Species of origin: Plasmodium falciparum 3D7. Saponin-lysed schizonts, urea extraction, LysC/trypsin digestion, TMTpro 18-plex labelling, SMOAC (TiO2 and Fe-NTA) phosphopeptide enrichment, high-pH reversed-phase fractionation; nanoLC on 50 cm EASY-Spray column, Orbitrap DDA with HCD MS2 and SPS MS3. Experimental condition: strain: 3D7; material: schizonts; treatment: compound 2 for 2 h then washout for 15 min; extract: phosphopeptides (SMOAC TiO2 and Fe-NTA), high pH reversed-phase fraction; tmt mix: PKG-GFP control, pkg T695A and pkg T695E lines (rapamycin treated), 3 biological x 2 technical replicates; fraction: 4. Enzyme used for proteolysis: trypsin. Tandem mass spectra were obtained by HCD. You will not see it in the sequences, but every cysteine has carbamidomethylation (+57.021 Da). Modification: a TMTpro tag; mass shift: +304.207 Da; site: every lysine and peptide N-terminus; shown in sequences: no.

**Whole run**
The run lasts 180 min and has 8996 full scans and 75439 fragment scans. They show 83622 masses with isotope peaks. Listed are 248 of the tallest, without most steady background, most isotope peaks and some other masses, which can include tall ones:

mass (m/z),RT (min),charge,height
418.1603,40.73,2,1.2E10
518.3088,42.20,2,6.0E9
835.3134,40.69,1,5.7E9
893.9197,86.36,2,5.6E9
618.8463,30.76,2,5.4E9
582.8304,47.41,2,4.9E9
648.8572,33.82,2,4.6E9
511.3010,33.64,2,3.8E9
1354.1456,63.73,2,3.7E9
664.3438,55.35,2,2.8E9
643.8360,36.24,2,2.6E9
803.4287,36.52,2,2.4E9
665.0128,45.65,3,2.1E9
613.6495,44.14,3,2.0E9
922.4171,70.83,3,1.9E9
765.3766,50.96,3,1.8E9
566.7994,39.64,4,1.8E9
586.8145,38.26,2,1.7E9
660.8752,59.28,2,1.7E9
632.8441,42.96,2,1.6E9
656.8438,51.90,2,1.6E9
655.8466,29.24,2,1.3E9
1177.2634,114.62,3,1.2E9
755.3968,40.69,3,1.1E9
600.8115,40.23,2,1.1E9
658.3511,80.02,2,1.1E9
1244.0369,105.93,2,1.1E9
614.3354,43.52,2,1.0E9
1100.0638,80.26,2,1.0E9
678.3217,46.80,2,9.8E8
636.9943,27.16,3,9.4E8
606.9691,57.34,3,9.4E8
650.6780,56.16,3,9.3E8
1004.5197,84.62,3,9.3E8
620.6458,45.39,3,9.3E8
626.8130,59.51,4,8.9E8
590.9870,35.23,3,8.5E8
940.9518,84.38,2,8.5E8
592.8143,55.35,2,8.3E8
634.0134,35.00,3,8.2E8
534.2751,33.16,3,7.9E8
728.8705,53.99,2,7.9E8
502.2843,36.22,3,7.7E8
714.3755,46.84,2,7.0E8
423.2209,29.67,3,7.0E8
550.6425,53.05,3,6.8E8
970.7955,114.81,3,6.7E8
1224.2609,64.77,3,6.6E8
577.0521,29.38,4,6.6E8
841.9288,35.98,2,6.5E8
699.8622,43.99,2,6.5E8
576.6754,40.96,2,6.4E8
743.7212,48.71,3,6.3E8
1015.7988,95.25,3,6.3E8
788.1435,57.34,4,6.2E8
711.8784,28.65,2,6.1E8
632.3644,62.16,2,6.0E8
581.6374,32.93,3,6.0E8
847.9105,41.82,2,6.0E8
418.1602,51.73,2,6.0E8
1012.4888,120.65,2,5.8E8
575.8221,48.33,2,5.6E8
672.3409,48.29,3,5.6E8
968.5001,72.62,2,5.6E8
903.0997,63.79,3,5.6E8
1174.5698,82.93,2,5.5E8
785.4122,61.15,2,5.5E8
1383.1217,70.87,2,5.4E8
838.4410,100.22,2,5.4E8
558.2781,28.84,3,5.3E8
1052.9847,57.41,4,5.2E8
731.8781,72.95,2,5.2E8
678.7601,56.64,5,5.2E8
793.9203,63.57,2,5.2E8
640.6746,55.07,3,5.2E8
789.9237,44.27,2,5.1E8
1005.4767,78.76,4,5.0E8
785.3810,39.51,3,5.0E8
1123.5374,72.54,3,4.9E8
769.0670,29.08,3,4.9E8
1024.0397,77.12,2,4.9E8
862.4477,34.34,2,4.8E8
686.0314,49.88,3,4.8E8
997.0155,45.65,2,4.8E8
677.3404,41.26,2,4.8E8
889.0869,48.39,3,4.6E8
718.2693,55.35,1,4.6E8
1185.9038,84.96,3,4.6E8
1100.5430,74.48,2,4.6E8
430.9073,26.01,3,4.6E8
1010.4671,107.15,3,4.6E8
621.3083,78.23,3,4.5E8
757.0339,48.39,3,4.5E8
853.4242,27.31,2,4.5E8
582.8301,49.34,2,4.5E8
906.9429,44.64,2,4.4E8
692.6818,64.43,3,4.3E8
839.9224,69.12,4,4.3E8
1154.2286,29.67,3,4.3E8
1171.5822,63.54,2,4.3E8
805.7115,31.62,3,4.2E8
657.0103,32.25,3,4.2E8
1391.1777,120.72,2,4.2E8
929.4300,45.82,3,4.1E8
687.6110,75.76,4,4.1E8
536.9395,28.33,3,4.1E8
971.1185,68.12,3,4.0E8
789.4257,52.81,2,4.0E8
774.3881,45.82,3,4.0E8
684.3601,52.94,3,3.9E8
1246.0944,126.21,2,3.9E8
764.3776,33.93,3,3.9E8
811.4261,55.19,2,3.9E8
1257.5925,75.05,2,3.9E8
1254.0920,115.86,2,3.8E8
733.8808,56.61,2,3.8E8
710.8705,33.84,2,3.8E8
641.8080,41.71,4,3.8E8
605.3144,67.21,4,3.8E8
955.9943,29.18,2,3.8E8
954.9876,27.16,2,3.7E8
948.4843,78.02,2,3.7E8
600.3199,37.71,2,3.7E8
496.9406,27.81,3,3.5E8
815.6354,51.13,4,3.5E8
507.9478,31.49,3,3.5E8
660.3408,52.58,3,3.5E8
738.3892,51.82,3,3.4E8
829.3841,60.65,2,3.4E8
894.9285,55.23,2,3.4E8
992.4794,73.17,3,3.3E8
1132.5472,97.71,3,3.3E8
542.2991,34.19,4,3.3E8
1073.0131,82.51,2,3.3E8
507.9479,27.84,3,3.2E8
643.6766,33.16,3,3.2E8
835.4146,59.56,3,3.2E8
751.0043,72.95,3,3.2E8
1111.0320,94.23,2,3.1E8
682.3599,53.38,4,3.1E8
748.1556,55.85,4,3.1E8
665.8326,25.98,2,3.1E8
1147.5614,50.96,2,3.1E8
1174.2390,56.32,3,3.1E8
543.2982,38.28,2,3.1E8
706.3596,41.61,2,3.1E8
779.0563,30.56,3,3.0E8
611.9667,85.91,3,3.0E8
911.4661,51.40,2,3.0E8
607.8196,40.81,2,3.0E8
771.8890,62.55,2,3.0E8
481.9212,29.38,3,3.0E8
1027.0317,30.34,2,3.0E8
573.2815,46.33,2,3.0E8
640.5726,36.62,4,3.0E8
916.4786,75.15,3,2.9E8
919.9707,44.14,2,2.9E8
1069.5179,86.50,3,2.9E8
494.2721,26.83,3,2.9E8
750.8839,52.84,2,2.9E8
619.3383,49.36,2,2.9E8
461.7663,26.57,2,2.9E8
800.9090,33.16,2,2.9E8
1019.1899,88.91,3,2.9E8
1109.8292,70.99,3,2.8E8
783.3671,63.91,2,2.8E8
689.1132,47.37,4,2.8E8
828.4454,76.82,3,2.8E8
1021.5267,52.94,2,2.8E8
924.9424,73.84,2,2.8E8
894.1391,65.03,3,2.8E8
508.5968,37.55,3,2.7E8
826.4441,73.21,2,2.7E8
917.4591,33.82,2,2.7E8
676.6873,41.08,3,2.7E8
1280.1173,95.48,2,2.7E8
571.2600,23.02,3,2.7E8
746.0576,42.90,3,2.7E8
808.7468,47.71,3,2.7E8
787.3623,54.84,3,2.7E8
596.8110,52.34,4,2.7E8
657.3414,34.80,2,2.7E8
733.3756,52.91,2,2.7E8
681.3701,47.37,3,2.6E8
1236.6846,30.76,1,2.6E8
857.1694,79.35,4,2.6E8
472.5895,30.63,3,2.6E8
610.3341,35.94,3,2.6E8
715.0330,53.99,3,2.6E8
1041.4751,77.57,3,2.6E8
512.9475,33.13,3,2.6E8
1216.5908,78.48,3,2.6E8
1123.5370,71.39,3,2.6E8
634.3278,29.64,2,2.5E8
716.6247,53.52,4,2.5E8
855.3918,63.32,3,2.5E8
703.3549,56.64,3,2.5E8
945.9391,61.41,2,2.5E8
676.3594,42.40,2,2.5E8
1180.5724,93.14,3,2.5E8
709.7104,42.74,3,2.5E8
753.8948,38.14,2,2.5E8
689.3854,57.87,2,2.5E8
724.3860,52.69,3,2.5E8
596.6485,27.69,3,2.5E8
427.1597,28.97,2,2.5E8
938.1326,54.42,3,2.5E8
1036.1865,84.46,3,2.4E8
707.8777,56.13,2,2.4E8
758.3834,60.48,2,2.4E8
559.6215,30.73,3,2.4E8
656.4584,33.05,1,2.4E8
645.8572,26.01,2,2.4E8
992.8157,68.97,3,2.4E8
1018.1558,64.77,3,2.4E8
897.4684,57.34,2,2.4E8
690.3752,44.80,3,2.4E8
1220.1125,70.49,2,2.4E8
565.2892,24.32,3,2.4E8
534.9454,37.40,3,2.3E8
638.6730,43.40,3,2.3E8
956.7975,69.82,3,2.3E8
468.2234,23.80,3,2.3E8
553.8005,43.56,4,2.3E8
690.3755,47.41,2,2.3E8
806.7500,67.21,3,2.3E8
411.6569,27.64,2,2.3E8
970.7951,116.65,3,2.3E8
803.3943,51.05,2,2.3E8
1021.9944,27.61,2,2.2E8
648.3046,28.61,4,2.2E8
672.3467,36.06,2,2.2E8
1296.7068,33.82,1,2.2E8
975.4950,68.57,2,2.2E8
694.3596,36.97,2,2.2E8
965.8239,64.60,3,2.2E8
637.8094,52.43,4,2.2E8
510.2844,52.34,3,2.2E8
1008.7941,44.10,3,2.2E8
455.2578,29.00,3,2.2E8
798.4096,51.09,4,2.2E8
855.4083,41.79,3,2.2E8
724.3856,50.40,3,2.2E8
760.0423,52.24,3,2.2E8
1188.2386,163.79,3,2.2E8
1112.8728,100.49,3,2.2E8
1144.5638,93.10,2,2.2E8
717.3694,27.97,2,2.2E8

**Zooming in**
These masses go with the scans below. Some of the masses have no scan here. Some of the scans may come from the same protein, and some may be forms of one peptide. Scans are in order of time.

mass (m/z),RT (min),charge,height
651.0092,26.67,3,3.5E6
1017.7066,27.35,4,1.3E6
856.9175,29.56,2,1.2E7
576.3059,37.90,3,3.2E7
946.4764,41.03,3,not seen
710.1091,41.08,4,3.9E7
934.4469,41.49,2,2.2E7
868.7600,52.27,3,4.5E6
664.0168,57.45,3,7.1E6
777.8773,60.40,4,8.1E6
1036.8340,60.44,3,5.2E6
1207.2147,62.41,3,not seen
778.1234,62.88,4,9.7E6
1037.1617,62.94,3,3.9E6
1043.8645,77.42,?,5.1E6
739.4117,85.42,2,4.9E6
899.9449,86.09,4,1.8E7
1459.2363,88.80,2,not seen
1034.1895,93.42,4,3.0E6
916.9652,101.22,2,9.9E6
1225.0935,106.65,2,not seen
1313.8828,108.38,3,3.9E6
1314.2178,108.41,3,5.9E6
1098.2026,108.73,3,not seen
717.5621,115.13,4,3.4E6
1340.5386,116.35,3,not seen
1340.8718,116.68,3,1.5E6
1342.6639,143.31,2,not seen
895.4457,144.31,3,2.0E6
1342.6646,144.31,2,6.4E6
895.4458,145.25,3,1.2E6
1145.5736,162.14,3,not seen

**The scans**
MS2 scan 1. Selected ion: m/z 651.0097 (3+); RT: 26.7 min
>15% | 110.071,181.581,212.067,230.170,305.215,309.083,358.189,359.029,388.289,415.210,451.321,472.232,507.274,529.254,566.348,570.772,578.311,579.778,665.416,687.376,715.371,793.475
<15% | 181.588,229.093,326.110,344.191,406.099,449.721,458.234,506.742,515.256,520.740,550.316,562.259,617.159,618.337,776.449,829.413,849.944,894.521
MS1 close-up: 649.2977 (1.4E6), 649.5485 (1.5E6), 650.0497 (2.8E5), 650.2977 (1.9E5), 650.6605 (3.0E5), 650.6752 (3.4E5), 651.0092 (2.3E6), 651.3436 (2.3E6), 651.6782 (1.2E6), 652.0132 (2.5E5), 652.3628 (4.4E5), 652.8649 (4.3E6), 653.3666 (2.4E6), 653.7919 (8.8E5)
Possible sequences: {"SDAHNNNTQVDK": 0.99}
Protein: Reticulocyte-binding protein homolog 2a (RH2a, Q8IDX6) (or a close relative)
Annotation: 110.07 imm. H, 229.09 internal NN, 305.22 intact tag, 358.19 b4^2, 415.21 b5^2, 451.32 y1, 472.23 b6^2, 507.27 b2, 520.74 b7-NH3^2, 529.25 b7^2, 550.32 a3, 566.35 y2, 570.77 b8-H2O^2, 578.31 b3, 579.78 b8^2, 665.42 y3, 687.38 a4, 715.37 b4, 776.45 y4-NH3, 793.48 y4, 829.41 b5, 894.52 y5

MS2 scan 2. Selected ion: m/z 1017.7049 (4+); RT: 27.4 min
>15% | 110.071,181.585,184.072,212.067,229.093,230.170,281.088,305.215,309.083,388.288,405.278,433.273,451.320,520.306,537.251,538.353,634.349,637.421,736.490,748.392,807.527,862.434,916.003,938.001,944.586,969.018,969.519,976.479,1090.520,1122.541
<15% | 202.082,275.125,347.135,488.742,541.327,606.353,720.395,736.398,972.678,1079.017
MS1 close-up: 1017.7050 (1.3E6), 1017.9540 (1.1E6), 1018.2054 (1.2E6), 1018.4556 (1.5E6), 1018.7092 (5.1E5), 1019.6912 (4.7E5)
Possible sequences: {"QSNNNNNNDNNYS(+79.97)NNNNNNSSNHHHAVVSK": 0.30, "QSNNNNNNDNNYSNNNNNNSS(+79.97)NHHHAVVSK": 0.30, "QSNNNNNNDNNYSNNNNNNS(+79.97)SNHHHAVVSK": 0.30}
Positional isomers that this scan does not fully resolve.
Protein: Uncharacterized protein (PF3D7_1114900, Q8IIL3)
Annotation, taking the likeliest candidate: 110.07 imm. H, 184.07 internal SN-H2O, 202.08 internal SN, 229.09 internal NN, 275.13 internal HH, 305.22 intact tag, 405.28 a1, 433.27 b1, 451.32 y1, 520.31 b2, 538.35 y2, 541.33 y7^2, 606.35 a3, 634.35 b3, 637.42 y3, 720.40 a4, 736.49 y4, 748.39 b4, 807.53 y5, 862.43 b5, 944.59 y6, 976.48 b6, 1090.52 b7

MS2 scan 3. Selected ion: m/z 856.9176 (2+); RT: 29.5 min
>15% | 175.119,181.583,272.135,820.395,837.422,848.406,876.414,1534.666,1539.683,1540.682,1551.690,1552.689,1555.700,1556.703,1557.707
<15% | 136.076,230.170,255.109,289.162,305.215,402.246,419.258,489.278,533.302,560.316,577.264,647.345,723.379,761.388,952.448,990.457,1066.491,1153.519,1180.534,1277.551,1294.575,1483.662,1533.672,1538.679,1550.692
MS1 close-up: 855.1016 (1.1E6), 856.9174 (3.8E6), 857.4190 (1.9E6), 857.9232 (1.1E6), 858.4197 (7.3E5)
Possible sequences: {"NNNNDNYASINR": 0.99}
Protein: Reticulocyte-binding protein homolog 2a (RH2a, Q8IDX6) (or a close relative)
Annotation: 136.08 imm. Y, 175.12 y1, 272.14 y2-NH3, 289.16 y2, 305.22 intact tag, 402.25 y3, 419.26 b1, 489.28 y4, 533.30 b2, 560.32 y5, 647.35 b3, 723.38 y6, 761.39 b4, 820.40 y7-NH3, 837.42 y7, 848.41 precursor-NH3^2, 876.41 b5, 952.45 y8, 990.46 b6, 1066.49 y9, 1153.52 b7, 1180.53 y10, 1277.55 y11-NH3, 1294.58 y11

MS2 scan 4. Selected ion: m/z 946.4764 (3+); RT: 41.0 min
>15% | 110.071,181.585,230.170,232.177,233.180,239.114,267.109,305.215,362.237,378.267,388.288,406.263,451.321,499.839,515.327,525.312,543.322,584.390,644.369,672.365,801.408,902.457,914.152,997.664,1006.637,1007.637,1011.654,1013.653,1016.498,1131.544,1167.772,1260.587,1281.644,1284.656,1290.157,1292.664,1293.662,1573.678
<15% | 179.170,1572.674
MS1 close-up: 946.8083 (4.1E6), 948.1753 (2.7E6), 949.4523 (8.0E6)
Possible sequences: {"THEETNNET(+79.97)DDGINKK": 0.99}
Protein: Uncharacterized protein (PF3D7_1129300, Q8II70)
Annotation: 110.07 imm. H, 239.11 internal HE-CO, 267.11 internal HE, 305.22 intact tag, 378.27 a1, 406.26 b1, 451.32 y1, 515.33 a2, 525.31 b2-H2O, 543.32 b2, 584.39 y5^2, 644.37 a3, 672.37 b3, 801.41 b4, 902.46 b5, 997.66 y3, 1016.50 b6, 1167.77 y5, 1572.67 b11-H3PO4, 1573.68 b11-H3PO4 iso1

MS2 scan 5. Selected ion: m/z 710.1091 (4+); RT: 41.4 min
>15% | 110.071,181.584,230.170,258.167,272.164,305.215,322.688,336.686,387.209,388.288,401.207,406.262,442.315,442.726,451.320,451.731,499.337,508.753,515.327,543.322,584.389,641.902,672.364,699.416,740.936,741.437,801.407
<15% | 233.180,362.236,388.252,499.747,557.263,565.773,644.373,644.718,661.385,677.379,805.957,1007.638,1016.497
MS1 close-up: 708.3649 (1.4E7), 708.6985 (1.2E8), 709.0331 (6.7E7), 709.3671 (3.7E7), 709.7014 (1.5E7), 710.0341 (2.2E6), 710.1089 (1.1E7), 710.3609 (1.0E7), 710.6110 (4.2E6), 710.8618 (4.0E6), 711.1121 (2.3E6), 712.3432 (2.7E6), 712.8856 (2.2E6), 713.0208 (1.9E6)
Same neutral mass as scan 4, at another charge and at about the same time. The peaks in common include that scan's b1, b2, b3, b4, b6, y1 and y5^2.
Possible sequences: {"THEETNNET(+79.97)DDGINKK": 0.99}
Protein: Uncharacterized protein (PF3D7_1129300, Q8II70)
Annotation: 110.07 imm. H, 272.16 b2^2, 305.22 intact tag, 336.69 b3^2, 401.21 b4^2, 406.26 b1, 442.32 y2^2, 442.73 b5-H2O^2, 451.32 y1, 451.73 b5^2, 499.34 y3^2, 499.75 b6-H2O^2, 508.75 b6^2, 515.33 a2, 543.32 b2, 557.26 b7-NH3^2, 565.77 b7^2, 584.39 y5^2, 641.90 y6^2, 644.37 a3, 672.36 b3, 699.42 y7^2, 740.94 y8-H3PO4^2, 741.44 y8-H3PO4^2 iso1, 801.41 b4, 1016.50 b6

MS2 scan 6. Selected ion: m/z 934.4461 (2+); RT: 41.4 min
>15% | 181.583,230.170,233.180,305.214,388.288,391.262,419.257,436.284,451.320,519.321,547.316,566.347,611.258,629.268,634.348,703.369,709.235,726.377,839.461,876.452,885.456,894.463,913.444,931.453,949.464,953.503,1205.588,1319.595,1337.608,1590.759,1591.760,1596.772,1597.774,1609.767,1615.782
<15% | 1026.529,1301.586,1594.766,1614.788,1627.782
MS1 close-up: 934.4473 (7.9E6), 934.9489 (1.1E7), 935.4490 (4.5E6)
Possible sequences: {"NQSS(+79.97)NNICDK": 0.98}
Protein: Uncharacterized protein (PF3D7_1114900, Q8IIL3)
Annotation: 305.21 intact tag, 391.26 a1, 419.26 b1, 451.32 y1, 519.32 a2, 547.32 b2, 566.35 y2, 634.35 b3, 703.37 b4-H3PO4, 726.38 y3, 839.46 y4, 885.46 precursor-H3PO4^2, 931.45 b6-H3PO4, 953.50 y5, 1319.60 b9-H3PO4

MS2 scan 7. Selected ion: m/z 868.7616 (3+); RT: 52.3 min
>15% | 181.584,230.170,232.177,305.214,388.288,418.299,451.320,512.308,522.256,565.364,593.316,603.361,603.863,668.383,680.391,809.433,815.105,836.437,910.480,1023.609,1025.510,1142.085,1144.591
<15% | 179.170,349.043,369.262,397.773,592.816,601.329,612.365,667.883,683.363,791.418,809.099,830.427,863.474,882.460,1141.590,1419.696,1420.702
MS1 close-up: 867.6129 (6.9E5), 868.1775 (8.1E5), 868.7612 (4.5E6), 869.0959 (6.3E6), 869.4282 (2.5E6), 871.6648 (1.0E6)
Possible sequences: {"KGNDLS(+79.97)EM(+15.99)DTEDNK": 0.99}
Protein: Tetratricopeptide repeat protein, putative (PF3D7_0926500, Q8I2P4)
Annotation: 305.21 intact tag, 369.26 b1^2, 397.77 b2^2, 451.32 y1, 512.31 b4^2, 565.36 y2, 603.36 b6-H3PO4^2, 603.86 b6-H3PO4^2 iso1, 667.88 b7-H3PO4^2, 668.38 b7-H3PO4^2 iso1, 680.39 y3, 791.42 y4-H2O, 809.43 y4, 910.48 y5, 1023.61 b4, 1025.51 y6

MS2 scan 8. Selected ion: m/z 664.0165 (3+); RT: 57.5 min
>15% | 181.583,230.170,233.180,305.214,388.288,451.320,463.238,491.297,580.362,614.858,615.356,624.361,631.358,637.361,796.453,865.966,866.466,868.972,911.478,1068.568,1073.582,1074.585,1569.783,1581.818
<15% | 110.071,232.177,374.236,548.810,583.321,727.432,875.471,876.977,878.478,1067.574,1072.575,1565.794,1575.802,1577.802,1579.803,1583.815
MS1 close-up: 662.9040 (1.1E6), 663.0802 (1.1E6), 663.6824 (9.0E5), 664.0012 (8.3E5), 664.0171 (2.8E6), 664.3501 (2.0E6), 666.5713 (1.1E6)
Possible sequences: {"KEDDS(+79.97)FEK": 0.99}
Protein: Uncharacterized protein (PF3D7_1129300, Q8II70)
Annotation: 305.21 intact tag, 451.32 y1, 491.30 b3^2, 548.81 b4^2, 580.36 y2, 583.32 b5-H3PO4^2, 631.36 precursor-H3PO4^3, 727.43 y3, 796.45 y4-H3PO4, 911.48 y5-H3PO4

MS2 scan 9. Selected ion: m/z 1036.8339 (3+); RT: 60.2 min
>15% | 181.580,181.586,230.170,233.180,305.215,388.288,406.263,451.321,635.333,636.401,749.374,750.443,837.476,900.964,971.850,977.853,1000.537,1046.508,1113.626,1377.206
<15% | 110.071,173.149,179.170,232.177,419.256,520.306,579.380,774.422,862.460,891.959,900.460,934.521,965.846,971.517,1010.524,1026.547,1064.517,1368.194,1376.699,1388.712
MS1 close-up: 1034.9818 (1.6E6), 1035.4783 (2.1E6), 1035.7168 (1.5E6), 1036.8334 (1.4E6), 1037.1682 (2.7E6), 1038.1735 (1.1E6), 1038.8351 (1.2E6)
Possible sequences: {"TNDNLS(+79.97)DKS(+79.97)HDIYSNGQK": 0.98}
Protein: Uncharacterized protein (PF3D7_1114900, Q8IIL3)
Annotation: 110.07 imm. H, 305.22 intact tag, 406.26 b1, 451.32 y1, 520.31 b2, 579.38 y2, 635.33 b3, 636.40 y3, 749.37 b4, 750.44 y4, 837.48 y5, 862.46 b5, 1000.54 y6, 1046.51 b7-H3PO4, 1113.63 y7

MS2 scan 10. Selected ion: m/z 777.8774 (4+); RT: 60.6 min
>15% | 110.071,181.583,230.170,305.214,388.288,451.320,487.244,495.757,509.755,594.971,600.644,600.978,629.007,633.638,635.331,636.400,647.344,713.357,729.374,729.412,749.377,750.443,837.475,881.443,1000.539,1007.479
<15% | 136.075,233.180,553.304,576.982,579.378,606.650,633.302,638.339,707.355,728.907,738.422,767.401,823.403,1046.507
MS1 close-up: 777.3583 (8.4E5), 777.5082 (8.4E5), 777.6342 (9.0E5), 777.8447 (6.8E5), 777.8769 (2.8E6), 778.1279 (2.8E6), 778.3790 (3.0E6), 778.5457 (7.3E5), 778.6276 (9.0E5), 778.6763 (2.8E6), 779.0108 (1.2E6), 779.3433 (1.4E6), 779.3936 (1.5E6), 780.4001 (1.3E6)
The same neutral mass as scan 9, at another charge and at about the same time. The peaks in common include that scan's b3, b4, y1, y2, y3, y4, y5 and y6.
Possible sequences: {"TNDNLS(+79.97)DKS(+79.97)HDIYSNGQK": 0.98}
Protein: Uncharacterized protein (PF3D7_1114900, Q8IIL3)
Annotation: 110.07 imm. H, 136.08 imm. Y, 305.21 intact tag, 451.32 y1, 579.38 y2, 635.33 b3, 636.40 y3, 749.38 b4, 750.44 y4, 823.40 b9-H3PO4^2, 837.48 y5, 1000.54 y6, 1046.51 b7-H3PO4

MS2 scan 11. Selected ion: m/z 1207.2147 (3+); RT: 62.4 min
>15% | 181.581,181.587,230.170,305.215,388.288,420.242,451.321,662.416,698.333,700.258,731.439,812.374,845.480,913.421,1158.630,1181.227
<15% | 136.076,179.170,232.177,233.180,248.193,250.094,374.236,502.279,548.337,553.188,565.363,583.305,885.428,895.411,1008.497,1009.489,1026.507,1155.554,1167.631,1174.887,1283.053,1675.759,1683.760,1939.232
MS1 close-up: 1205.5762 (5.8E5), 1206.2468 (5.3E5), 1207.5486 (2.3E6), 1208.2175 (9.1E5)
Possible sequences: {"DYDNTIEENCESNRYNQNINS(+79.97)PNK": 0.99}
Protein: Uncharacterized protein (PF3D7_1147600, Q8IHP5)
Annotation: 136.08 imm. Y, 305.22 intact tag, 420.24 b1, 451.32 y1, 548.34 y2-NH3, 565.36 y2, 583.31 b2, 662.42 y3, 698.33 b3, 731.44 y4-H3PO4, 812.37 b4, 845.48 y5-H3PO4, 885.43 a5, 895.41 b5-H2O, 913.42 b5, 1008.50 b6-H2O, 1009.49 b6-NH3, 1026.51 b6, 1155.55 b7

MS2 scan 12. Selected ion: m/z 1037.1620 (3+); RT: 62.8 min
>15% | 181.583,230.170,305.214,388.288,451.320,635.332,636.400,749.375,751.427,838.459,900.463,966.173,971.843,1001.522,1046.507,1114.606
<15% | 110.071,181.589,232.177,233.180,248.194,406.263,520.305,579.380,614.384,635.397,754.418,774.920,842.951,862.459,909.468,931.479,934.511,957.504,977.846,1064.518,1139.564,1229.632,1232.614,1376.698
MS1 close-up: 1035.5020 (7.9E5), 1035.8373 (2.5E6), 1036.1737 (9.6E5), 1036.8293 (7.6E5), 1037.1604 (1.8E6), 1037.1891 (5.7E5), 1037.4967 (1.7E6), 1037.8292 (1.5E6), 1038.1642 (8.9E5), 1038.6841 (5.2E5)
Relative to scan 10, this peptide measures about 0.98 Da heavier. Shared peaks include scan 10's b3, b4, y1, y2 and y3. Shifted by that mass: scan 10's y4 to 751.43, y5 to 838.46.
Possible sequences: {"TNDNLSDKS(+79.97)HDIY(+79.97)SN(+0.98)GQK": 0.90}
Protein: Uncharacterized protein (PF3D7_1114900, Q8IIL3)
Annotation: 110.07 imm. H, 305.21 intact tag, 406.26 b1, 451.32 y1, 520.31 b2, 579.38 y2, 635.33 b3, 636.40 y3, 749.38 b4, 751.43 y4, 838.46 y5, 862.46 b5, 909.47 b11-H3PO4^2, 931.48 b6-H2O, 1046.51 b7-H2O, 1064.52 b7

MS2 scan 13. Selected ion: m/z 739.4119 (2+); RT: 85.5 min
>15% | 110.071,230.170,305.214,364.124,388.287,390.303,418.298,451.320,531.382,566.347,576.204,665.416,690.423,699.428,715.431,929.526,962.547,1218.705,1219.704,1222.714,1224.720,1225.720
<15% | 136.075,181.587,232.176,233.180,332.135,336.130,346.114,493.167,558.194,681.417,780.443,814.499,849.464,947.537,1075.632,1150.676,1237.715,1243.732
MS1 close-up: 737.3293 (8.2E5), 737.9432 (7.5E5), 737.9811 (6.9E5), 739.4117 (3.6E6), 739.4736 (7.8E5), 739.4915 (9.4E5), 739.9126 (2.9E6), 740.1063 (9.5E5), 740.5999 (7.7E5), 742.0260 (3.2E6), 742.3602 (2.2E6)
Possible sequences: {"ILS(+79.97)DVDK": 0.50, "IIS(+79.97)DVDK": 0.50}
These differ only by I and L, which have the same mass.
Protein: Plasmepsin IX (PMIX, Q8ILG2)
Annotation, taking the likeliest candidate: 305.21 intact tag, 390.30 a1, 418.30 b1, 451.32 y1, 531.38 b2, 566.35 y2, 665.42 y3, 690.42 precursor-H3PO4^2, 715.43 b4-H3PO4, 780.44 y4, 814.50 b5-H3PO4, 849.46 y5-H3PO4, 929.53 b6-H3PO4, 962.55 y6-H3PO4

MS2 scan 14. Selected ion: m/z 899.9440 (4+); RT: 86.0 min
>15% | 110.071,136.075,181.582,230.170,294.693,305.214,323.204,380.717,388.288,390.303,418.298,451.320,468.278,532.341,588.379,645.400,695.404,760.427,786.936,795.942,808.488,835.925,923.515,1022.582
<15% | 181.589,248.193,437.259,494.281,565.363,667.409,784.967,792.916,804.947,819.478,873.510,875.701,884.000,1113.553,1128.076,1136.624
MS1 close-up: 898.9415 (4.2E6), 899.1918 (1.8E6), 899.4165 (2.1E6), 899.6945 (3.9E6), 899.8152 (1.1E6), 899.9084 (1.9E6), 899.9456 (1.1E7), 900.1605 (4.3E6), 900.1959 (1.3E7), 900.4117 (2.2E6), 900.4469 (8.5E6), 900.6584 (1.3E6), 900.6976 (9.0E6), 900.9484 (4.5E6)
Possible sequences: {"INYIDVNKS(+79.97)EEENDEENIDGHK": 0.99}
Protein: U2 snRNP-associated SURP motif-containing protein, putative (PF3D7_1402700, A0A144A0W9)
Annotation: 110.07 imm. H, 136.08 imm. Y, 294.69 y2^2, 305.21 intact tag, 323.20 y3^2, 380.72 y4^2, 390.30 a1, 418.30 b1, 437.26 y5^2, 451.32 y1, 494.28 y6^2, 532.34 b2, 588.38 y2, 645.40 y3, 667.41 a3, 695.40 b3, 760.43 y4, 784.97 b8^2, 808.49 b4, 819.48 b9-H3PO4^2, 873.51 y5, 884.00 b10-H3PO4^2, 923.52 b5, 1022.58 b6, 1136.62 b7

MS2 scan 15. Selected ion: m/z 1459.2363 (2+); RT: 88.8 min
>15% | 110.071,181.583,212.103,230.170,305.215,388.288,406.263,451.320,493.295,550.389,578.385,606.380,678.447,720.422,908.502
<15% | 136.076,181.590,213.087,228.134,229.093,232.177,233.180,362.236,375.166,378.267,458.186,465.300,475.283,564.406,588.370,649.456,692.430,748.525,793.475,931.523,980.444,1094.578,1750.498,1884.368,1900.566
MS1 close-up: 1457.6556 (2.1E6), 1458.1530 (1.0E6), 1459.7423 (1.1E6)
Possible sequences: {"TSINPNYESLNDDQIDDNIK via the M+1 peak": 0.75, "TSINPNYESLN(+0.98)DDQIDDNIK": 0.15, "TSINPNYESLNDDQ(+0.98)IDDNIK": 0.05}
Deamidation and a 13C precursor both add about 1 Da.
Protein: Reticulocyte-binding protein homolog 2a (RH2a, Q8IDX6) (or a close relative)
Annotation, taking the likeliest candidate: 136.08 imm. Y, 212.10 internal NP, 228.13 internal IN, 305.22 intact tag, 375.17 internal PNY, 378.27 a1, 406.26 b1, 451.32 y1, 458.19 internal LNDD, 465.30 a2, 475.28 b2-H2O, 493.30 b2, 564.41 y2, 578.39 a3, 588.37 b3-H2O, 606.38 b3, 678.45 y3, 692.43 a4, 720.42 b4, 793.48 y4, 908.50 y5, 931.52 b6, 1094.58 b7

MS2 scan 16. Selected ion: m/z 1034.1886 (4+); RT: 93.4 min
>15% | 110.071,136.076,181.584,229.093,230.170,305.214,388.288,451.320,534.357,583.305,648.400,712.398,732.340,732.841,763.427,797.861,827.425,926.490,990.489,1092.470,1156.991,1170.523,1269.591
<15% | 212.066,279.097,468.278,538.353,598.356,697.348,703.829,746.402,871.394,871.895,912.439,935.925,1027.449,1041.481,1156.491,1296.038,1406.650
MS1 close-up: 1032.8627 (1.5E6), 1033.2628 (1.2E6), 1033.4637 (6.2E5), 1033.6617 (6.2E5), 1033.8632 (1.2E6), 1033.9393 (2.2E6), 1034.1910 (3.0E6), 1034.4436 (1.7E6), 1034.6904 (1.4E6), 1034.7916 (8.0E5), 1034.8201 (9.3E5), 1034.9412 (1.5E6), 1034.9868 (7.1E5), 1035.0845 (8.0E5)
Possible sequences: unidentified

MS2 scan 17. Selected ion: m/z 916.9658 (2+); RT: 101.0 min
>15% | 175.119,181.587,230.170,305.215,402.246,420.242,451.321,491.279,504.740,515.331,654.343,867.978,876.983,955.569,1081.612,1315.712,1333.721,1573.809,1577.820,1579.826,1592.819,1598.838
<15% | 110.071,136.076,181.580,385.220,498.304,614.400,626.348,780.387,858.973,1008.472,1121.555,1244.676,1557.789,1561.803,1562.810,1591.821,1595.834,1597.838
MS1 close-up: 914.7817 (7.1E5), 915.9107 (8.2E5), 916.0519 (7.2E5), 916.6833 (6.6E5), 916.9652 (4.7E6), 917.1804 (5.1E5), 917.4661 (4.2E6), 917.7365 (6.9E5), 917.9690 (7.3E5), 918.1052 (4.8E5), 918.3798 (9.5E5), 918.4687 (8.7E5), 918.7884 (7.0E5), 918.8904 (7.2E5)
Possible sequences: {"DAYGS(+79.97)NNLVLGGLR": 0.99}
Protein: Nucleus export protein BRR6, putative (PF3D7_1223200, Q8I5I4)
Annotation: 136.08 imm. Y, 175.12 y1, 305.22 intact tag, 385.22 y4-NH3, 402.25 y4, 420.24 b1, 491.28 b2, 498.30 y5-NH3, 515.33 y5, 614.40 y6, 626.35 a3, 654.34 b3, 780.39 b5-H3PO4, 867.98 precursor-H3PO4^2, 955.57 y9, 1008.47 b7-H3PO4, 1081.61 y11-H3PO4, 1121.56 b8-H3PO4, 1244.68 y12-H3PO4, 1315.71 y13-H3PO4, 1333.72 b10-H3PO4

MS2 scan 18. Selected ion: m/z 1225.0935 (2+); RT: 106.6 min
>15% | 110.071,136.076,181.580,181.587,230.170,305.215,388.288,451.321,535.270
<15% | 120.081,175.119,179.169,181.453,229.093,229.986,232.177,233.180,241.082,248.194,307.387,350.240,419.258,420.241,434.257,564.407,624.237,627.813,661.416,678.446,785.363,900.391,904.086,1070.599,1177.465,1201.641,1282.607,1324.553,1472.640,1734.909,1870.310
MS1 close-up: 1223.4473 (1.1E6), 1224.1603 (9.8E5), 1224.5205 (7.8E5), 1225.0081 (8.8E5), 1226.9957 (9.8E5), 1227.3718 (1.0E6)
Possible sequences: {"DDSYDS(+79.97)LSINNYNLK": 0.55, "DDSYDSLS(+79.97)INNYNLK": 0.35, "DDSYDSLSINNY(+79.97)NLK": 0.05}
Positional isomers that this scan does not fully resolve.
Protein: Uncharacterized protein (PF3D7_1114900, Q8IIL3)
Annotation, taking the likeliest candidate: 136.08 imm. Y, 305.22 intact tag, 420.24 b1, 451.32 y1, 535.27 b2, 564.41 y2, 661.42 y3-NH3, 678.45 y3, 785.36 b4, 900.39 b5, 1282.61 b9-H3PO4

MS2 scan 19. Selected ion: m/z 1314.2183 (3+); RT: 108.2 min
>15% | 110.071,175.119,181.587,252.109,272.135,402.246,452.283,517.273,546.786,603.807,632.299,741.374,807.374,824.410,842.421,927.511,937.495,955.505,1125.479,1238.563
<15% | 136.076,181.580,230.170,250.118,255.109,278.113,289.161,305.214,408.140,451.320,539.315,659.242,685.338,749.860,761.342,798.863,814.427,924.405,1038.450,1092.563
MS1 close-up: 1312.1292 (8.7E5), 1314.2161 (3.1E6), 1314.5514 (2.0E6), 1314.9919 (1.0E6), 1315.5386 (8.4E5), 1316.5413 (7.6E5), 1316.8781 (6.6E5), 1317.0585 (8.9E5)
Possible sequences: {"FSSDTLHNYEDIDS(+79.97)TESTCDLSNYEDDLNR via the M+1 peak": 0.35, "FSSDTLHNYEDIDSTES(+79.97)TCDLSNYEDDLNR via the M+1 peak": 0.35, "FSSDTLHNYEDIDSTEST(+79.97)CDLSNYEDDLNR via the M+1 peak": 0.15, "FSSDTLHNYEDIDST(+79.97)ESTCDLSNYEDDLNR via the M+1 peak": 0.15}
Positional isomers that this scan does not fully resolve.
Protein: Clathrin heavy chain (PF3D7_1219100, Q8I5L6)
Annotation, taking the likeliest candidate: 110.07 imm. H, 136.08 imm. Y, 175.12 y1, 250.12 internal NY-CO, 252.11 internal HN, 272.14 y2-NH3, 278.11 internal NY, 289.16 y2, 305.21 intact tag, 402.25 y3, 408.14 internal YED, 452.28 b1, 517.27 y4, 539.32 b2, 546.79 b7^2, 603.81 b8^2, 632.30 y5, 685.34 b9^2, 741.37 b4, 749.86 b10^2, 761.34 y6, 798.86 b11-NH3^2, 807.37 b11^2, 814.43 a5, 824.41 b5-H2O, 842.42 b5, 924.41 y7, 927.51 a6, 937.50 b6-H2O, 955.51 b6, 1038.45 y8, 1092.56 b7, 1125.48 y9, 1238.56 y10

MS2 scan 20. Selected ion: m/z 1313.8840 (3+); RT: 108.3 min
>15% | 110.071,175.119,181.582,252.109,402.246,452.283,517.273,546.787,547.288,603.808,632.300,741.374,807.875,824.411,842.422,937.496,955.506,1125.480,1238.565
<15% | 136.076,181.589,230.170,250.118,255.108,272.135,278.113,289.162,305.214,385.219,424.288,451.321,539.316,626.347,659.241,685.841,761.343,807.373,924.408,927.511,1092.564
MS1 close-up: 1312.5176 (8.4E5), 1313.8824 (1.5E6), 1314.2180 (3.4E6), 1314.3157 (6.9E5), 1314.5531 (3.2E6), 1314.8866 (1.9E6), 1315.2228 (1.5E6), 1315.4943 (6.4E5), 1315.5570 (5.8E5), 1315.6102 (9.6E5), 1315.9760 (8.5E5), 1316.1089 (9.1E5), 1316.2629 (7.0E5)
Possible sequences: {"FSSDTLHNYEDIDS(+79.97)TESTCDLSNYEDDLNR": 0.35, "FSSDTLHNYEDIDSTES(+79.97)TCDLSNYEDDLNR": 0.30, "FSSDTLHNYEDIDSTEST(+79.97)CDLSNYEDDLNR": 0.15, "FSSDTLHNYEDIDST(+79.97)ESTCDLSNYEDDLNR": 0.15}
Positional isomers that this scan does not fully resolve.
Protein: Clathrin heavy chain (PF3D7_1219100, Q8I5L6)
Annotation, taking the likeliest candidate: 110.07 imm. H, 136.08 imm. Y, 175.12 y1, 250.12 internal NY-CO, 252.11 internal HN, 272.14 y2-NH3, 278.11 internal NY, 289.16 y2, 305.21 intact tag, 385.22 y3-NH3, 402.25 y3, 424.29 a1, 452.28 b1, 517.27 y4, 539.32 b2, 546.79 b7^2, 547.29 b7^2 iso1, 603.81 b8^2, 626.35 b3, 632.30 y5, 741.37 b4, 761.34 y6, 807.37 b11^2, 807.88 b11^2 iso1, 824.41 b5-H2O, 842.42 b5, 924.41 y7, 927.51 a6, 937.50 b6-H2O, 955.51 b6, 1092.56 b7, 1125.48 y9, 1238.57 y10

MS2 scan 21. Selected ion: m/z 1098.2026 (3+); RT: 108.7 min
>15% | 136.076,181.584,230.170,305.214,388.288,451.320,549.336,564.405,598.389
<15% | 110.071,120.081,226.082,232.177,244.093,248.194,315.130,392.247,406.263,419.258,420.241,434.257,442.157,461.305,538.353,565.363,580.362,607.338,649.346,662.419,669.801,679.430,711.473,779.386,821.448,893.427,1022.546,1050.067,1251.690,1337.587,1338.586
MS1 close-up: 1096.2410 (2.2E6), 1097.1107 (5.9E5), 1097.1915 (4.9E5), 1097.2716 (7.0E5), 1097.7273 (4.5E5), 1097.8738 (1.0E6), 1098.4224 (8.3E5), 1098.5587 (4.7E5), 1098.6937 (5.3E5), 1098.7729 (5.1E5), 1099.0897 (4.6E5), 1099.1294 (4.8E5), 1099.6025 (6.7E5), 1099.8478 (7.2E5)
Possible sequences: {"TNSGDNNSNEINEAFEPNDDVLFK via the M+1 peak": 0.80}
Protein: Reticulocyte-binding protein homolog 2a (RH2a, Q8IDX6), if the peptide is right
Annotation: 120.08 imm. F, 305.21 intact tag, 315.13 internal NEA, 406.26 b1, 442.16 internal PNDD, 451.32 y1, 598.39 y2, 607.34 b3, 711.47 y3, 779.39 b5, 893.43 b6, 1251.69 y8, 1337.59 b10, 1338.59 b10 iso1

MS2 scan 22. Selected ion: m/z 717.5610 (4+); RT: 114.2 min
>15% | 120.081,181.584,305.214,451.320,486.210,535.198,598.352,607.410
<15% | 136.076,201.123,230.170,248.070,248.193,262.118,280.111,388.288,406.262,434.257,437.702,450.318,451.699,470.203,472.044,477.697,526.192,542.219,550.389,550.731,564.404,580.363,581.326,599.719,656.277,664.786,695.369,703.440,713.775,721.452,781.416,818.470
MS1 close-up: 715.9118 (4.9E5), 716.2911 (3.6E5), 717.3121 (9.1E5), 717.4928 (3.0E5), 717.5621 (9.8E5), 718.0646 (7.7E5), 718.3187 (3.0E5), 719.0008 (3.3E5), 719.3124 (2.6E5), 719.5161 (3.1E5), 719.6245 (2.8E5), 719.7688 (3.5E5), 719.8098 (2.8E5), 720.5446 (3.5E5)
Possible sequences: no confident match

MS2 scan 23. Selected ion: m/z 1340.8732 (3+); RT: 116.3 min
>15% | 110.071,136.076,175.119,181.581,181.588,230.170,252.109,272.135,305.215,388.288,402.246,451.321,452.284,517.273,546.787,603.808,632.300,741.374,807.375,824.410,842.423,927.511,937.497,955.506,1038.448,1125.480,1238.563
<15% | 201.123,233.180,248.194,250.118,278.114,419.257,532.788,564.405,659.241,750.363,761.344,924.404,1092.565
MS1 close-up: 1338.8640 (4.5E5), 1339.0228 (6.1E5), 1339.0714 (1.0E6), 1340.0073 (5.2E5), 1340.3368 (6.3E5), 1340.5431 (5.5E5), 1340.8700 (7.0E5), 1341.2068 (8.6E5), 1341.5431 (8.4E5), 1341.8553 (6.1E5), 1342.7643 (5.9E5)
Possible sequences: {"FSSDTLHNYEDIDS(+79.97)TES(+79.97)TCDLSNYEDDLNR via the M+1 peak": 0.35, "FSSDTLHNYEDIDS(+79.97)TEST(+79.97)CDLSNYEDDLNR via the M+1 peak": 0.15, "FSSDTLHNYEDIDS(+79.97)T(+79.97)ESTCDLSNYEDDLNR via the M+1 peak": 0.15, "FSSDTLHNYEDIDST(+79.97)ES(+79.97)TCDLSNYEDDLNR via the M+1 peak": 0.15}
Positional isomers that this scan does not fully resolve.
Protein: Clathrin heavy chain (PF3D7_1219100, Q8I5L6), if the peptide is right
Annotation, taking the likeliest candidate: 110.07 imm. H, 136.08 imm. Y, 175.12 y1, 201.12 internal LS, 250.12 internal NY-CO, 252.11 internal HN, 272.14 y2-NH3, 278.11 internal NY, 305.22 intact tag, 402.25 y3, 452.28 b1, 517.27 y4, 546.79 b7^2, 603.81 b8^2, 632.30 y5, 741.37 b4, 761.34 y6, 807.38 b11^2, 824.41 b5-H2O, 842.42 b5, 924.40 y7, 927.51 a6, 937.50 b6-H2O, 955.51 b6, 1038.45 y8, 1092.57 b7, 1125.48 y9, 1238.56 y10

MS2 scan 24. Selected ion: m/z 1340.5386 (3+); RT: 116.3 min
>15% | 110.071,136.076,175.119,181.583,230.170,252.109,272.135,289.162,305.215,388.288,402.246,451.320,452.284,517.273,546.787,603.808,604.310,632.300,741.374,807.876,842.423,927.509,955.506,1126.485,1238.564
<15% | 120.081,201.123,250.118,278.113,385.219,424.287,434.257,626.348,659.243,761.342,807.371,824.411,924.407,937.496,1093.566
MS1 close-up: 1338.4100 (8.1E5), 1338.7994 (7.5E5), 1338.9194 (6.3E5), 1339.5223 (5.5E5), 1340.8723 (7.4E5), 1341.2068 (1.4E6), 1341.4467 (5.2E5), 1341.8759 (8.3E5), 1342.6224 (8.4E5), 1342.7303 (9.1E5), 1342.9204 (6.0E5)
Possible sequences: {"FSSDTLHNYEDIDS(+79.97)TES(+79.97)TCDLSNYEDDLNR": 0.30, "FSSDTLHNYEDIDS(+79.97)TEST(+79.97)CDLSNYEDDLNR": 0.15, "FSSDTLHNYEDIDS(+79.97)T(+79.97)ESTCDLSNYEDDLNR": 0.15, "FSSDTLHNYEDIDST(+79.97)ES(+79.97)TCDLSNYEDDLNR": 0.10}
Positional isomers that this scan does not fully resolve.
Protein: Clathrin heavy chain (PF3D7_1219100, Q8I5L6), if the peptide is right
Annotation, taking the likeliest candidate: 110.07 imm. H, 120.08 imm. F, 136.08 imm. Y, 175.12 y1, 201.12 internal LS, 250.12 internal NY-CO, 252.11 internal HN, 272.14 y2-NH3, 278.11 internal NY, 289.16 y2, 305.22 intact tag, 385.22 y3-NH3, 402.25 y3, 424.29 a1, 452.28 b1, 517.27 y4, 546.79 b7^2, 603.81 b8^2, 604.31 b8^2 iso1, 626.35 b3, 632.30 y5, 741.37 b4, 761.34 y6, 807.37 b11^2, 824.41 b5-H2O, 842.42 b5, 924.41 y7, 927.51 a6, 937.50 b6-H2O, 955.51 b6, 1238.56 y10

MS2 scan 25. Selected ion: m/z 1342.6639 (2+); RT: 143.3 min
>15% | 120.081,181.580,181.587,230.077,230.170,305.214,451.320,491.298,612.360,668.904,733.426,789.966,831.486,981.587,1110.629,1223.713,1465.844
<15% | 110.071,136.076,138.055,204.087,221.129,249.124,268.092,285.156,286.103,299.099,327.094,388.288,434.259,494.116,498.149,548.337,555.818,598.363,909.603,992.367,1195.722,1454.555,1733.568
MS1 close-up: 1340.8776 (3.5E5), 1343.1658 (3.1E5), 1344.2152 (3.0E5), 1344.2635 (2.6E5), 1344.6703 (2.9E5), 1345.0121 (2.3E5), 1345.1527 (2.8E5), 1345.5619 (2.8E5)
Possible sequences: {"EKDEIIEIT(+79.97)FNDNDSTI": 0.70, "EKDEIIEITFNDNDS(+79.97)TI": 0.15}
Positional isomers that this scan does not fully resolve.
Protein: Reticulocyte-binding protein homolog 2a (RH2a, Q8IDX6)
Annotation, taking the likeliest candidate: 120.08 imm. F, 305.21 intact tag, 434.26 b1, 789.97 b8^2, 831.49 b9-H3PO4^2, 981.59 b3, 1110.63 b4, 1195.72 a5, 1223.71 b5, 1465.84 b7

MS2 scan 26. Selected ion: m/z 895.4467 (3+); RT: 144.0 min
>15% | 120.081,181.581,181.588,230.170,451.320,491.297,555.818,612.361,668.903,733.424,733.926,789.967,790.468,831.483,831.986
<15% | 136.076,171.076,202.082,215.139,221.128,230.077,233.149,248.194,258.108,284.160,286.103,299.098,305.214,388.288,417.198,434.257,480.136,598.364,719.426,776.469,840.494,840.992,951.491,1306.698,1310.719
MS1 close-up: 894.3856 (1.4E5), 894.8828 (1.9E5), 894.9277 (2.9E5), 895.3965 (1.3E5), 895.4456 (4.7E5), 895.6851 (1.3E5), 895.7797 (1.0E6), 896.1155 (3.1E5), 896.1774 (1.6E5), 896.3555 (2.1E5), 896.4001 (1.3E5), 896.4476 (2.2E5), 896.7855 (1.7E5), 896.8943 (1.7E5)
Possible sequences: {"EKDEIIEITFNDNDS(+79.97)TI": 0.45, "EKDEIIEIT(+79.97)FNDNDSTI": 0.45, "EKDEIIEITFNDNDST(+79.97)I": 0.05}
Positional isomers that this scan does not fully resolve.
Protein: Reticulocyte-binding protein homolog 2a (RH2a, Q8IDX6)
Annotation, taking the likeliest candidate: 120.08 imm. F, 202.08 internal ND-CO, 215.14 y2-H2O, 230.08 internal ND, 233.15 y2, 305.21 intact tag, 417.20 y4-H3PO4, 434.26 b1, 491.30 b3^2, 555.82 b4^2, 612.36 b5^2, 668.90 b6^2, 733.42 b7^2, 733.93 b7^2 iso1, 789.97 b8^2, 790.47 internal KDEI, 831.48 b9-H2O^2, 831.99 b9-H2O^2 iso1, 840.49 b9^2, 840.99 b9^2 iso1

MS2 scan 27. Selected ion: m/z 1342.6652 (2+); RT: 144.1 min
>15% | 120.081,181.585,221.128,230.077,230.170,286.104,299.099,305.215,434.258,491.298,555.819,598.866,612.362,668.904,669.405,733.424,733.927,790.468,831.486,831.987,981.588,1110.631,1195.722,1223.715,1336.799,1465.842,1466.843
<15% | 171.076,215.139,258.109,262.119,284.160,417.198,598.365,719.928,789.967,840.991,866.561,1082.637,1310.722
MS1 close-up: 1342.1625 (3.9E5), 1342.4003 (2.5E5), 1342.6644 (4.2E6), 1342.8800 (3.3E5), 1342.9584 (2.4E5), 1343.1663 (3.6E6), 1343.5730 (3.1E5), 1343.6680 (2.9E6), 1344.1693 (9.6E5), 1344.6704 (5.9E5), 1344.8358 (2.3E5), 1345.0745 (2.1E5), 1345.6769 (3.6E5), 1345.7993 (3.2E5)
Possible sequences: {"EKDEIIEIT(+79.97)FNDNDSTI": 0.80, "EKDEIIEITFNDNDS(+79.97)TI": 0.10, "EKDEIIEITFNDNDST(+79.97)I": 0.05}
Positional isomers that this scan does not fully resolve.
Protein: Reticulocyte-binding protein homolog 2a (RH2a, Q8IDX6)
Annotation, taking the likeliest candidate: 120.08 imm. F, 215.14 y2-H2O, 305.22 intact tag, 417.20 y4-H2O, 434.26 b1, 789.97 b8^2, 790.47 internal KDEI, 831.49 b9-H3PO4^2, 831.99 b9-H3PO4^2 iso1, 866.56 b2, 981.59 b3, 1082.64 a4, 1110.63 b4, 1195.72 a5, 1223.72 b5, 1336.80 b6, 1465.84 b7, 1466.84 b7 iso1

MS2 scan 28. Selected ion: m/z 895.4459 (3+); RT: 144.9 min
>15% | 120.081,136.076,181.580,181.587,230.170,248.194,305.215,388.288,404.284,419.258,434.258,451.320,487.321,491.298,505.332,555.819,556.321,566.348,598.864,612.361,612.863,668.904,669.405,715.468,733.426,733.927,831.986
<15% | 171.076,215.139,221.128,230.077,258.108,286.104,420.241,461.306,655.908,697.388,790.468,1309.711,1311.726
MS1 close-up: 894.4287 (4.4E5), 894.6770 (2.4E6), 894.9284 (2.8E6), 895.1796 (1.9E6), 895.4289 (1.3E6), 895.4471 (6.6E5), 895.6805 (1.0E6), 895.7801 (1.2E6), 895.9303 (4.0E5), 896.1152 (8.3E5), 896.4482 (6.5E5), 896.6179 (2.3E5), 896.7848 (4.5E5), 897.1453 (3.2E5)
Possible sequences: {"EKDEIIEITFNDNDST(+79.97)I": 0.40, "EKDEIIEITFNDNDS(+79.97)TI": 0.35, "EKDEIIEIT(+79.97)FNDNDSTI": 0.15}
Positional isomers that this scan does not fully resolve.
Protein: Reticulocyte-binding protein homolog 2a (RH2a, Q8IDX6)
Annotation, taking the likeliest candidate: 120.08 imm. F, 215.14 y2-H3PO4, 305.22 intact tag, 434.26 b1, 491.30 b3^2, 555.82 b4^2, 612.36 b5^2, 668.90 b6^2, 733.43 b7^2, 790.47 internal KDEI

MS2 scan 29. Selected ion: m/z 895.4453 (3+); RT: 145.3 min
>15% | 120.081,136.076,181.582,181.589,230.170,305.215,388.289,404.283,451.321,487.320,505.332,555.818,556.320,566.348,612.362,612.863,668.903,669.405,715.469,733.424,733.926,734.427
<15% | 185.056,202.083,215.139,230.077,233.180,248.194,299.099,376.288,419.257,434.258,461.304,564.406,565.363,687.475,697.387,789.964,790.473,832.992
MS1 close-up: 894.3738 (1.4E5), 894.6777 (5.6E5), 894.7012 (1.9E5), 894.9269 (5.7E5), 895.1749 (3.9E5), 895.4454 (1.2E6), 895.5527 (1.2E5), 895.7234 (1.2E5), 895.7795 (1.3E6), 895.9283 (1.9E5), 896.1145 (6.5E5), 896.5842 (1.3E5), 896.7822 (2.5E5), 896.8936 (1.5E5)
Possible sequences: {"EKDEIIEITFNDNDS(+79.97)TI": 0.45, "EKDEIIEITFNDNDST(+79.97)I": 0.25, "EKDEIIEIT(+79.97)FNDNDSTI": 0.20}
Positional isomers that this scan does not fully resolve.
Protein: Reticulocyte-binding protein homolog 2a (RH2a, Q8IDX6)
Annotation, taking the likeliest candidate: 120.08 imm. F, 215.14 y2-H2O, 305.22 intact tag, 434.26 b1, 555.82 b4^2, 612.36 b5^2, 668.90 b6^2, 733.42 b7^2, 733.93 b7^2 iso1, 734.43 b7^2 iso2, 789.96 b8^2, 790.47 b8^2 iso1

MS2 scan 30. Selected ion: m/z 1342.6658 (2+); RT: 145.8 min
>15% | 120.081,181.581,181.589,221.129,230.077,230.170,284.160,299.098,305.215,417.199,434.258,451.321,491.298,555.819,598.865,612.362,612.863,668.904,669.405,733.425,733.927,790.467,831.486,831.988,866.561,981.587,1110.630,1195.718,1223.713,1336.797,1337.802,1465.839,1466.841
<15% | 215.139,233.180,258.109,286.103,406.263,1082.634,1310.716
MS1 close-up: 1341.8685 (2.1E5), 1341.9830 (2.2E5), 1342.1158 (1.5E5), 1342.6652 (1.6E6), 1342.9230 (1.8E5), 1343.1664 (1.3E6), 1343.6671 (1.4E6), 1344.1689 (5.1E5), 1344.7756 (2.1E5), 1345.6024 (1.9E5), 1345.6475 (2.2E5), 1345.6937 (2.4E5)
Possible sequences: {"EKDEIIEIT(+79.97)FNDNDSTI": 0.80, "EKDEIIEITFNDNDS(+79.97)TI": 0.10, "EKDEIIEITFNDNDST(+79.97)I": 0.05}
Positional isomers that this scan does not fully resolve.
Protein: Reticulocyte-binding protein homolog 2a (RH2a, Q8IDX6)
Annotation, taking the likeliest candidate: 120.08 imm. F, 215.14 y2-H2O, 305.22 intact tag, 406.26 a1, 417.20 y4-H2O, 434.26 b1, 790.47 internal KDEI, 831.49 b9-H3PO4^2, 831.99 b9-H3PO4^2 iso1, 866.56 b2, 981.59 b3, 1082.63 a4, 1110.63 b4, 1195.72 a5, 1223.71 b5, 1336.80 b6, 1337.80 b6 iso1, 1465.84 b7, 1466.84 b7 iso1

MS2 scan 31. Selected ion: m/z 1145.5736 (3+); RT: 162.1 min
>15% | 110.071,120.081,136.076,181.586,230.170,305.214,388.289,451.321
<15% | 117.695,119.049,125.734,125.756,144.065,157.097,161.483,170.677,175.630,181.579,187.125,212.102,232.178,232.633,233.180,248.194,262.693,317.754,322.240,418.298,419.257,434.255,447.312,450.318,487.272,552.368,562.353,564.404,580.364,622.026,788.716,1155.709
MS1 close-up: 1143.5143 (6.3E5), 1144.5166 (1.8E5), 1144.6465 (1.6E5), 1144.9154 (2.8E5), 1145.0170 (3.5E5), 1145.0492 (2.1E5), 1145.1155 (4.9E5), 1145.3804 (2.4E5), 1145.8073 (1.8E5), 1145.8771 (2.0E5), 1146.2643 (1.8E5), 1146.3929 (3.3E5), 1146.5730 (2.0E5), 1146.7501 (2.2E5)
Possible sequences: unassigned

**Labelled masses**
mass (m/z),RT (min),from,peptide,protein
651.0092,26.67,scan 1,SDAHNNNTQVDK,RH2a (or a close relative)
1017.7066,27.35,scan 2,QSNNNNNNDNNYS(+79.97)NNNNNNSSNHHHAVVSK (site uncertain),Uncharacterized protein (Q8IIL3)
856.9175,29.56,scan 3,NNNNDNYASINR,RH2a (or a close relative)
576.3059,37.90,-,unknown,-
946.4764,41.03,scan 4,THEETNNET(+79.97)DDGINKK,Uncharacterized protein (Q8II70)
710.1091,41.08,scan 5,THEETNNET(+79.97)DDGINKK,Uncharacterized protein (Q8II70)
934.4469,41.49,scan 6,NQSS(+79.97)NNICDK,Uncharacterized protein (Q8IIL3)
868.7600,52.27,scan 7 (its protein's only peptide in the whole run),KGNDLS(+79.97)EM(+15.99)DTEDNK,"Tetratricopeptide repeat protein, putative (Q8I2P4) (rests on one peptide)"
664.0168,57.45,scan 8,KEDDS(+79.97)FEK,Uncharacterized protein (Q8II70)
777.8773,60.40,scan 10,TNDNLS(+79.97)DKS(+79.97)HDIYSNGQK,Uncharacterized protein (Q8IIL3)
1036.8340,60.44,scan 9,TNDNLS(+79.97)DKS(+79.97)HDIYSNGQK,Uncharacterized protein (Q8IIL3)
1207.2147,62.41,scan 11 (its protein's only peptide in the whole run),DYDNTIEENCESNRYNQNINS(+79.97)PNK,Uncharacterized protein (Q8IHP5) (rests on one peptide)
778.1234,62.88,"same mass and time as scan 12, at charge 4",TNDNLSDKS(+79.97)HDIY(+79.97)SN(+0.98)GQK,Uncharacterized protein (Q8IIL3)
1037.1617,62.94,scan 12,TNDNLSDKS(+79.97)HDIY(+79.97)SN(+0.98)GQK,Uncharacterized protein (Q8IIL3)
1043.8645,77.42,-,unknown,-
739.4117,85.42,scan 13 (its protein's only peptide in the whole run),ILS(+79.97)DVDK (I or L uncertain),PMIX (rests on one peptide)
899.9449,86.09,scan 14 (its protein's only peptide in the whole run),INYIDVNKS(+79.97)EEENDEENIDGHK,"U2 snRNP-associated SURP motif-containing protein, putative (A0A144A0W9) (rests on one peptide)"
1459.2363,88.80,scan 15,TSINPNYESLNDDQIDDNIK via the M+1 peak (uncertain),RH2a (or a close relative)
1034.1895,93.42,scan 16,unknown,-
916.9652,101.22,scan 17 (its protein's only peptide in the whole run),DAYGS(+79.97)NNLVLGGLR,"Nucleus export protein BRR6, putative (Q8I5I4) (rests on one peptide)"
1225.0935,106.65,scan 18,DDSYDS(+79.97)LSINNYNLK (site uncertain),Uncharacterized protein (Q8IIL3)
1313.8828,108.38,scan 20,FSSDTLHNYEDIDS(+79.97)TESTCDLSNYEDDLNR (site uncertain),Clathrin heavy chain (Q8I5L6)
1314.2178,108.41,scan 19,FSSDTLHNYEDIDS(+79.97)TESTCDLSNYEDDLNR via the M+1 peak (site uncertain),Clathrin heavy chain (Q8I5L6)
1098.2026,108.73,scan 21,TNSGDNNSNEINEAFEPNDDVLFK via the M+1 peak (uncertain),"RH2a, if the peptide is right"
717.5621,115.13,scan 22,unknown,-
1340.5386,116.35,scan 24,FSSDTLHNYEDIDS(+79.97)TES(+79.97)TCDLSNYEDDLNR (only a guess),"Clathrin heavy chain (Q8I5L6), if the peptide is right"
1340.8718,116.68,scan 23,FSSDTLHNYEDIDS(+79.97)TES(+79.97)TCDLSNYEDDLNR via the M+1 peak (only a guess),"Clathrin heavy chain (Q8I5L6), if the peptide is right"
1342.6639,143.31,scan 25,EKDEIIEIT(+79.97)FNDNDSTI (site uncertain),RH2a
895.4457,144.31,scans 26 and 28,EKDEIIEITFNDNDS(+79.97)TI (site uncertain),RH2a
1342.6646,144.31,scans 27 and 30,EKDEIIEIT(+79.97)FNDNDSTI (site uncertain),RH2a
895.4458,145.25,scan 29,EKDEIIEITFNDNDS(+79.97)TI (site uncertain),RH2a
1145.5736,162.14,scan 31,unknown,-

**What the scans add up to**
- Scans 1, 3, 15, 25, 26, 27, 28, 29 and 30: 4 peptides of Reticulocyte-binding protein homolog 2a (RH2a, Q8IDX6). These scans cover residues 57-68, 1327-1338, 1423-1442 and 3114-3130 of its 3130 residues. 3 of the peptides could also come from a close relative. Scan 21 may belong here too.
- Scans 2, 6, 9, 10, 12 and 18: 4 peptides of Uncharacterized protein (PF3D7_1114900, Q8IIL3). These scans cover residues 97-106, 349-366, 606-635 and 1728-1742 of its 2480 residues.
- Scans 4, 5 and 8: 2 peptides of Uncharacterized protein (PF3D7_1129300, Q8II70). These scans cover residues 230-237 and 1301-1316 of its 1846 residues.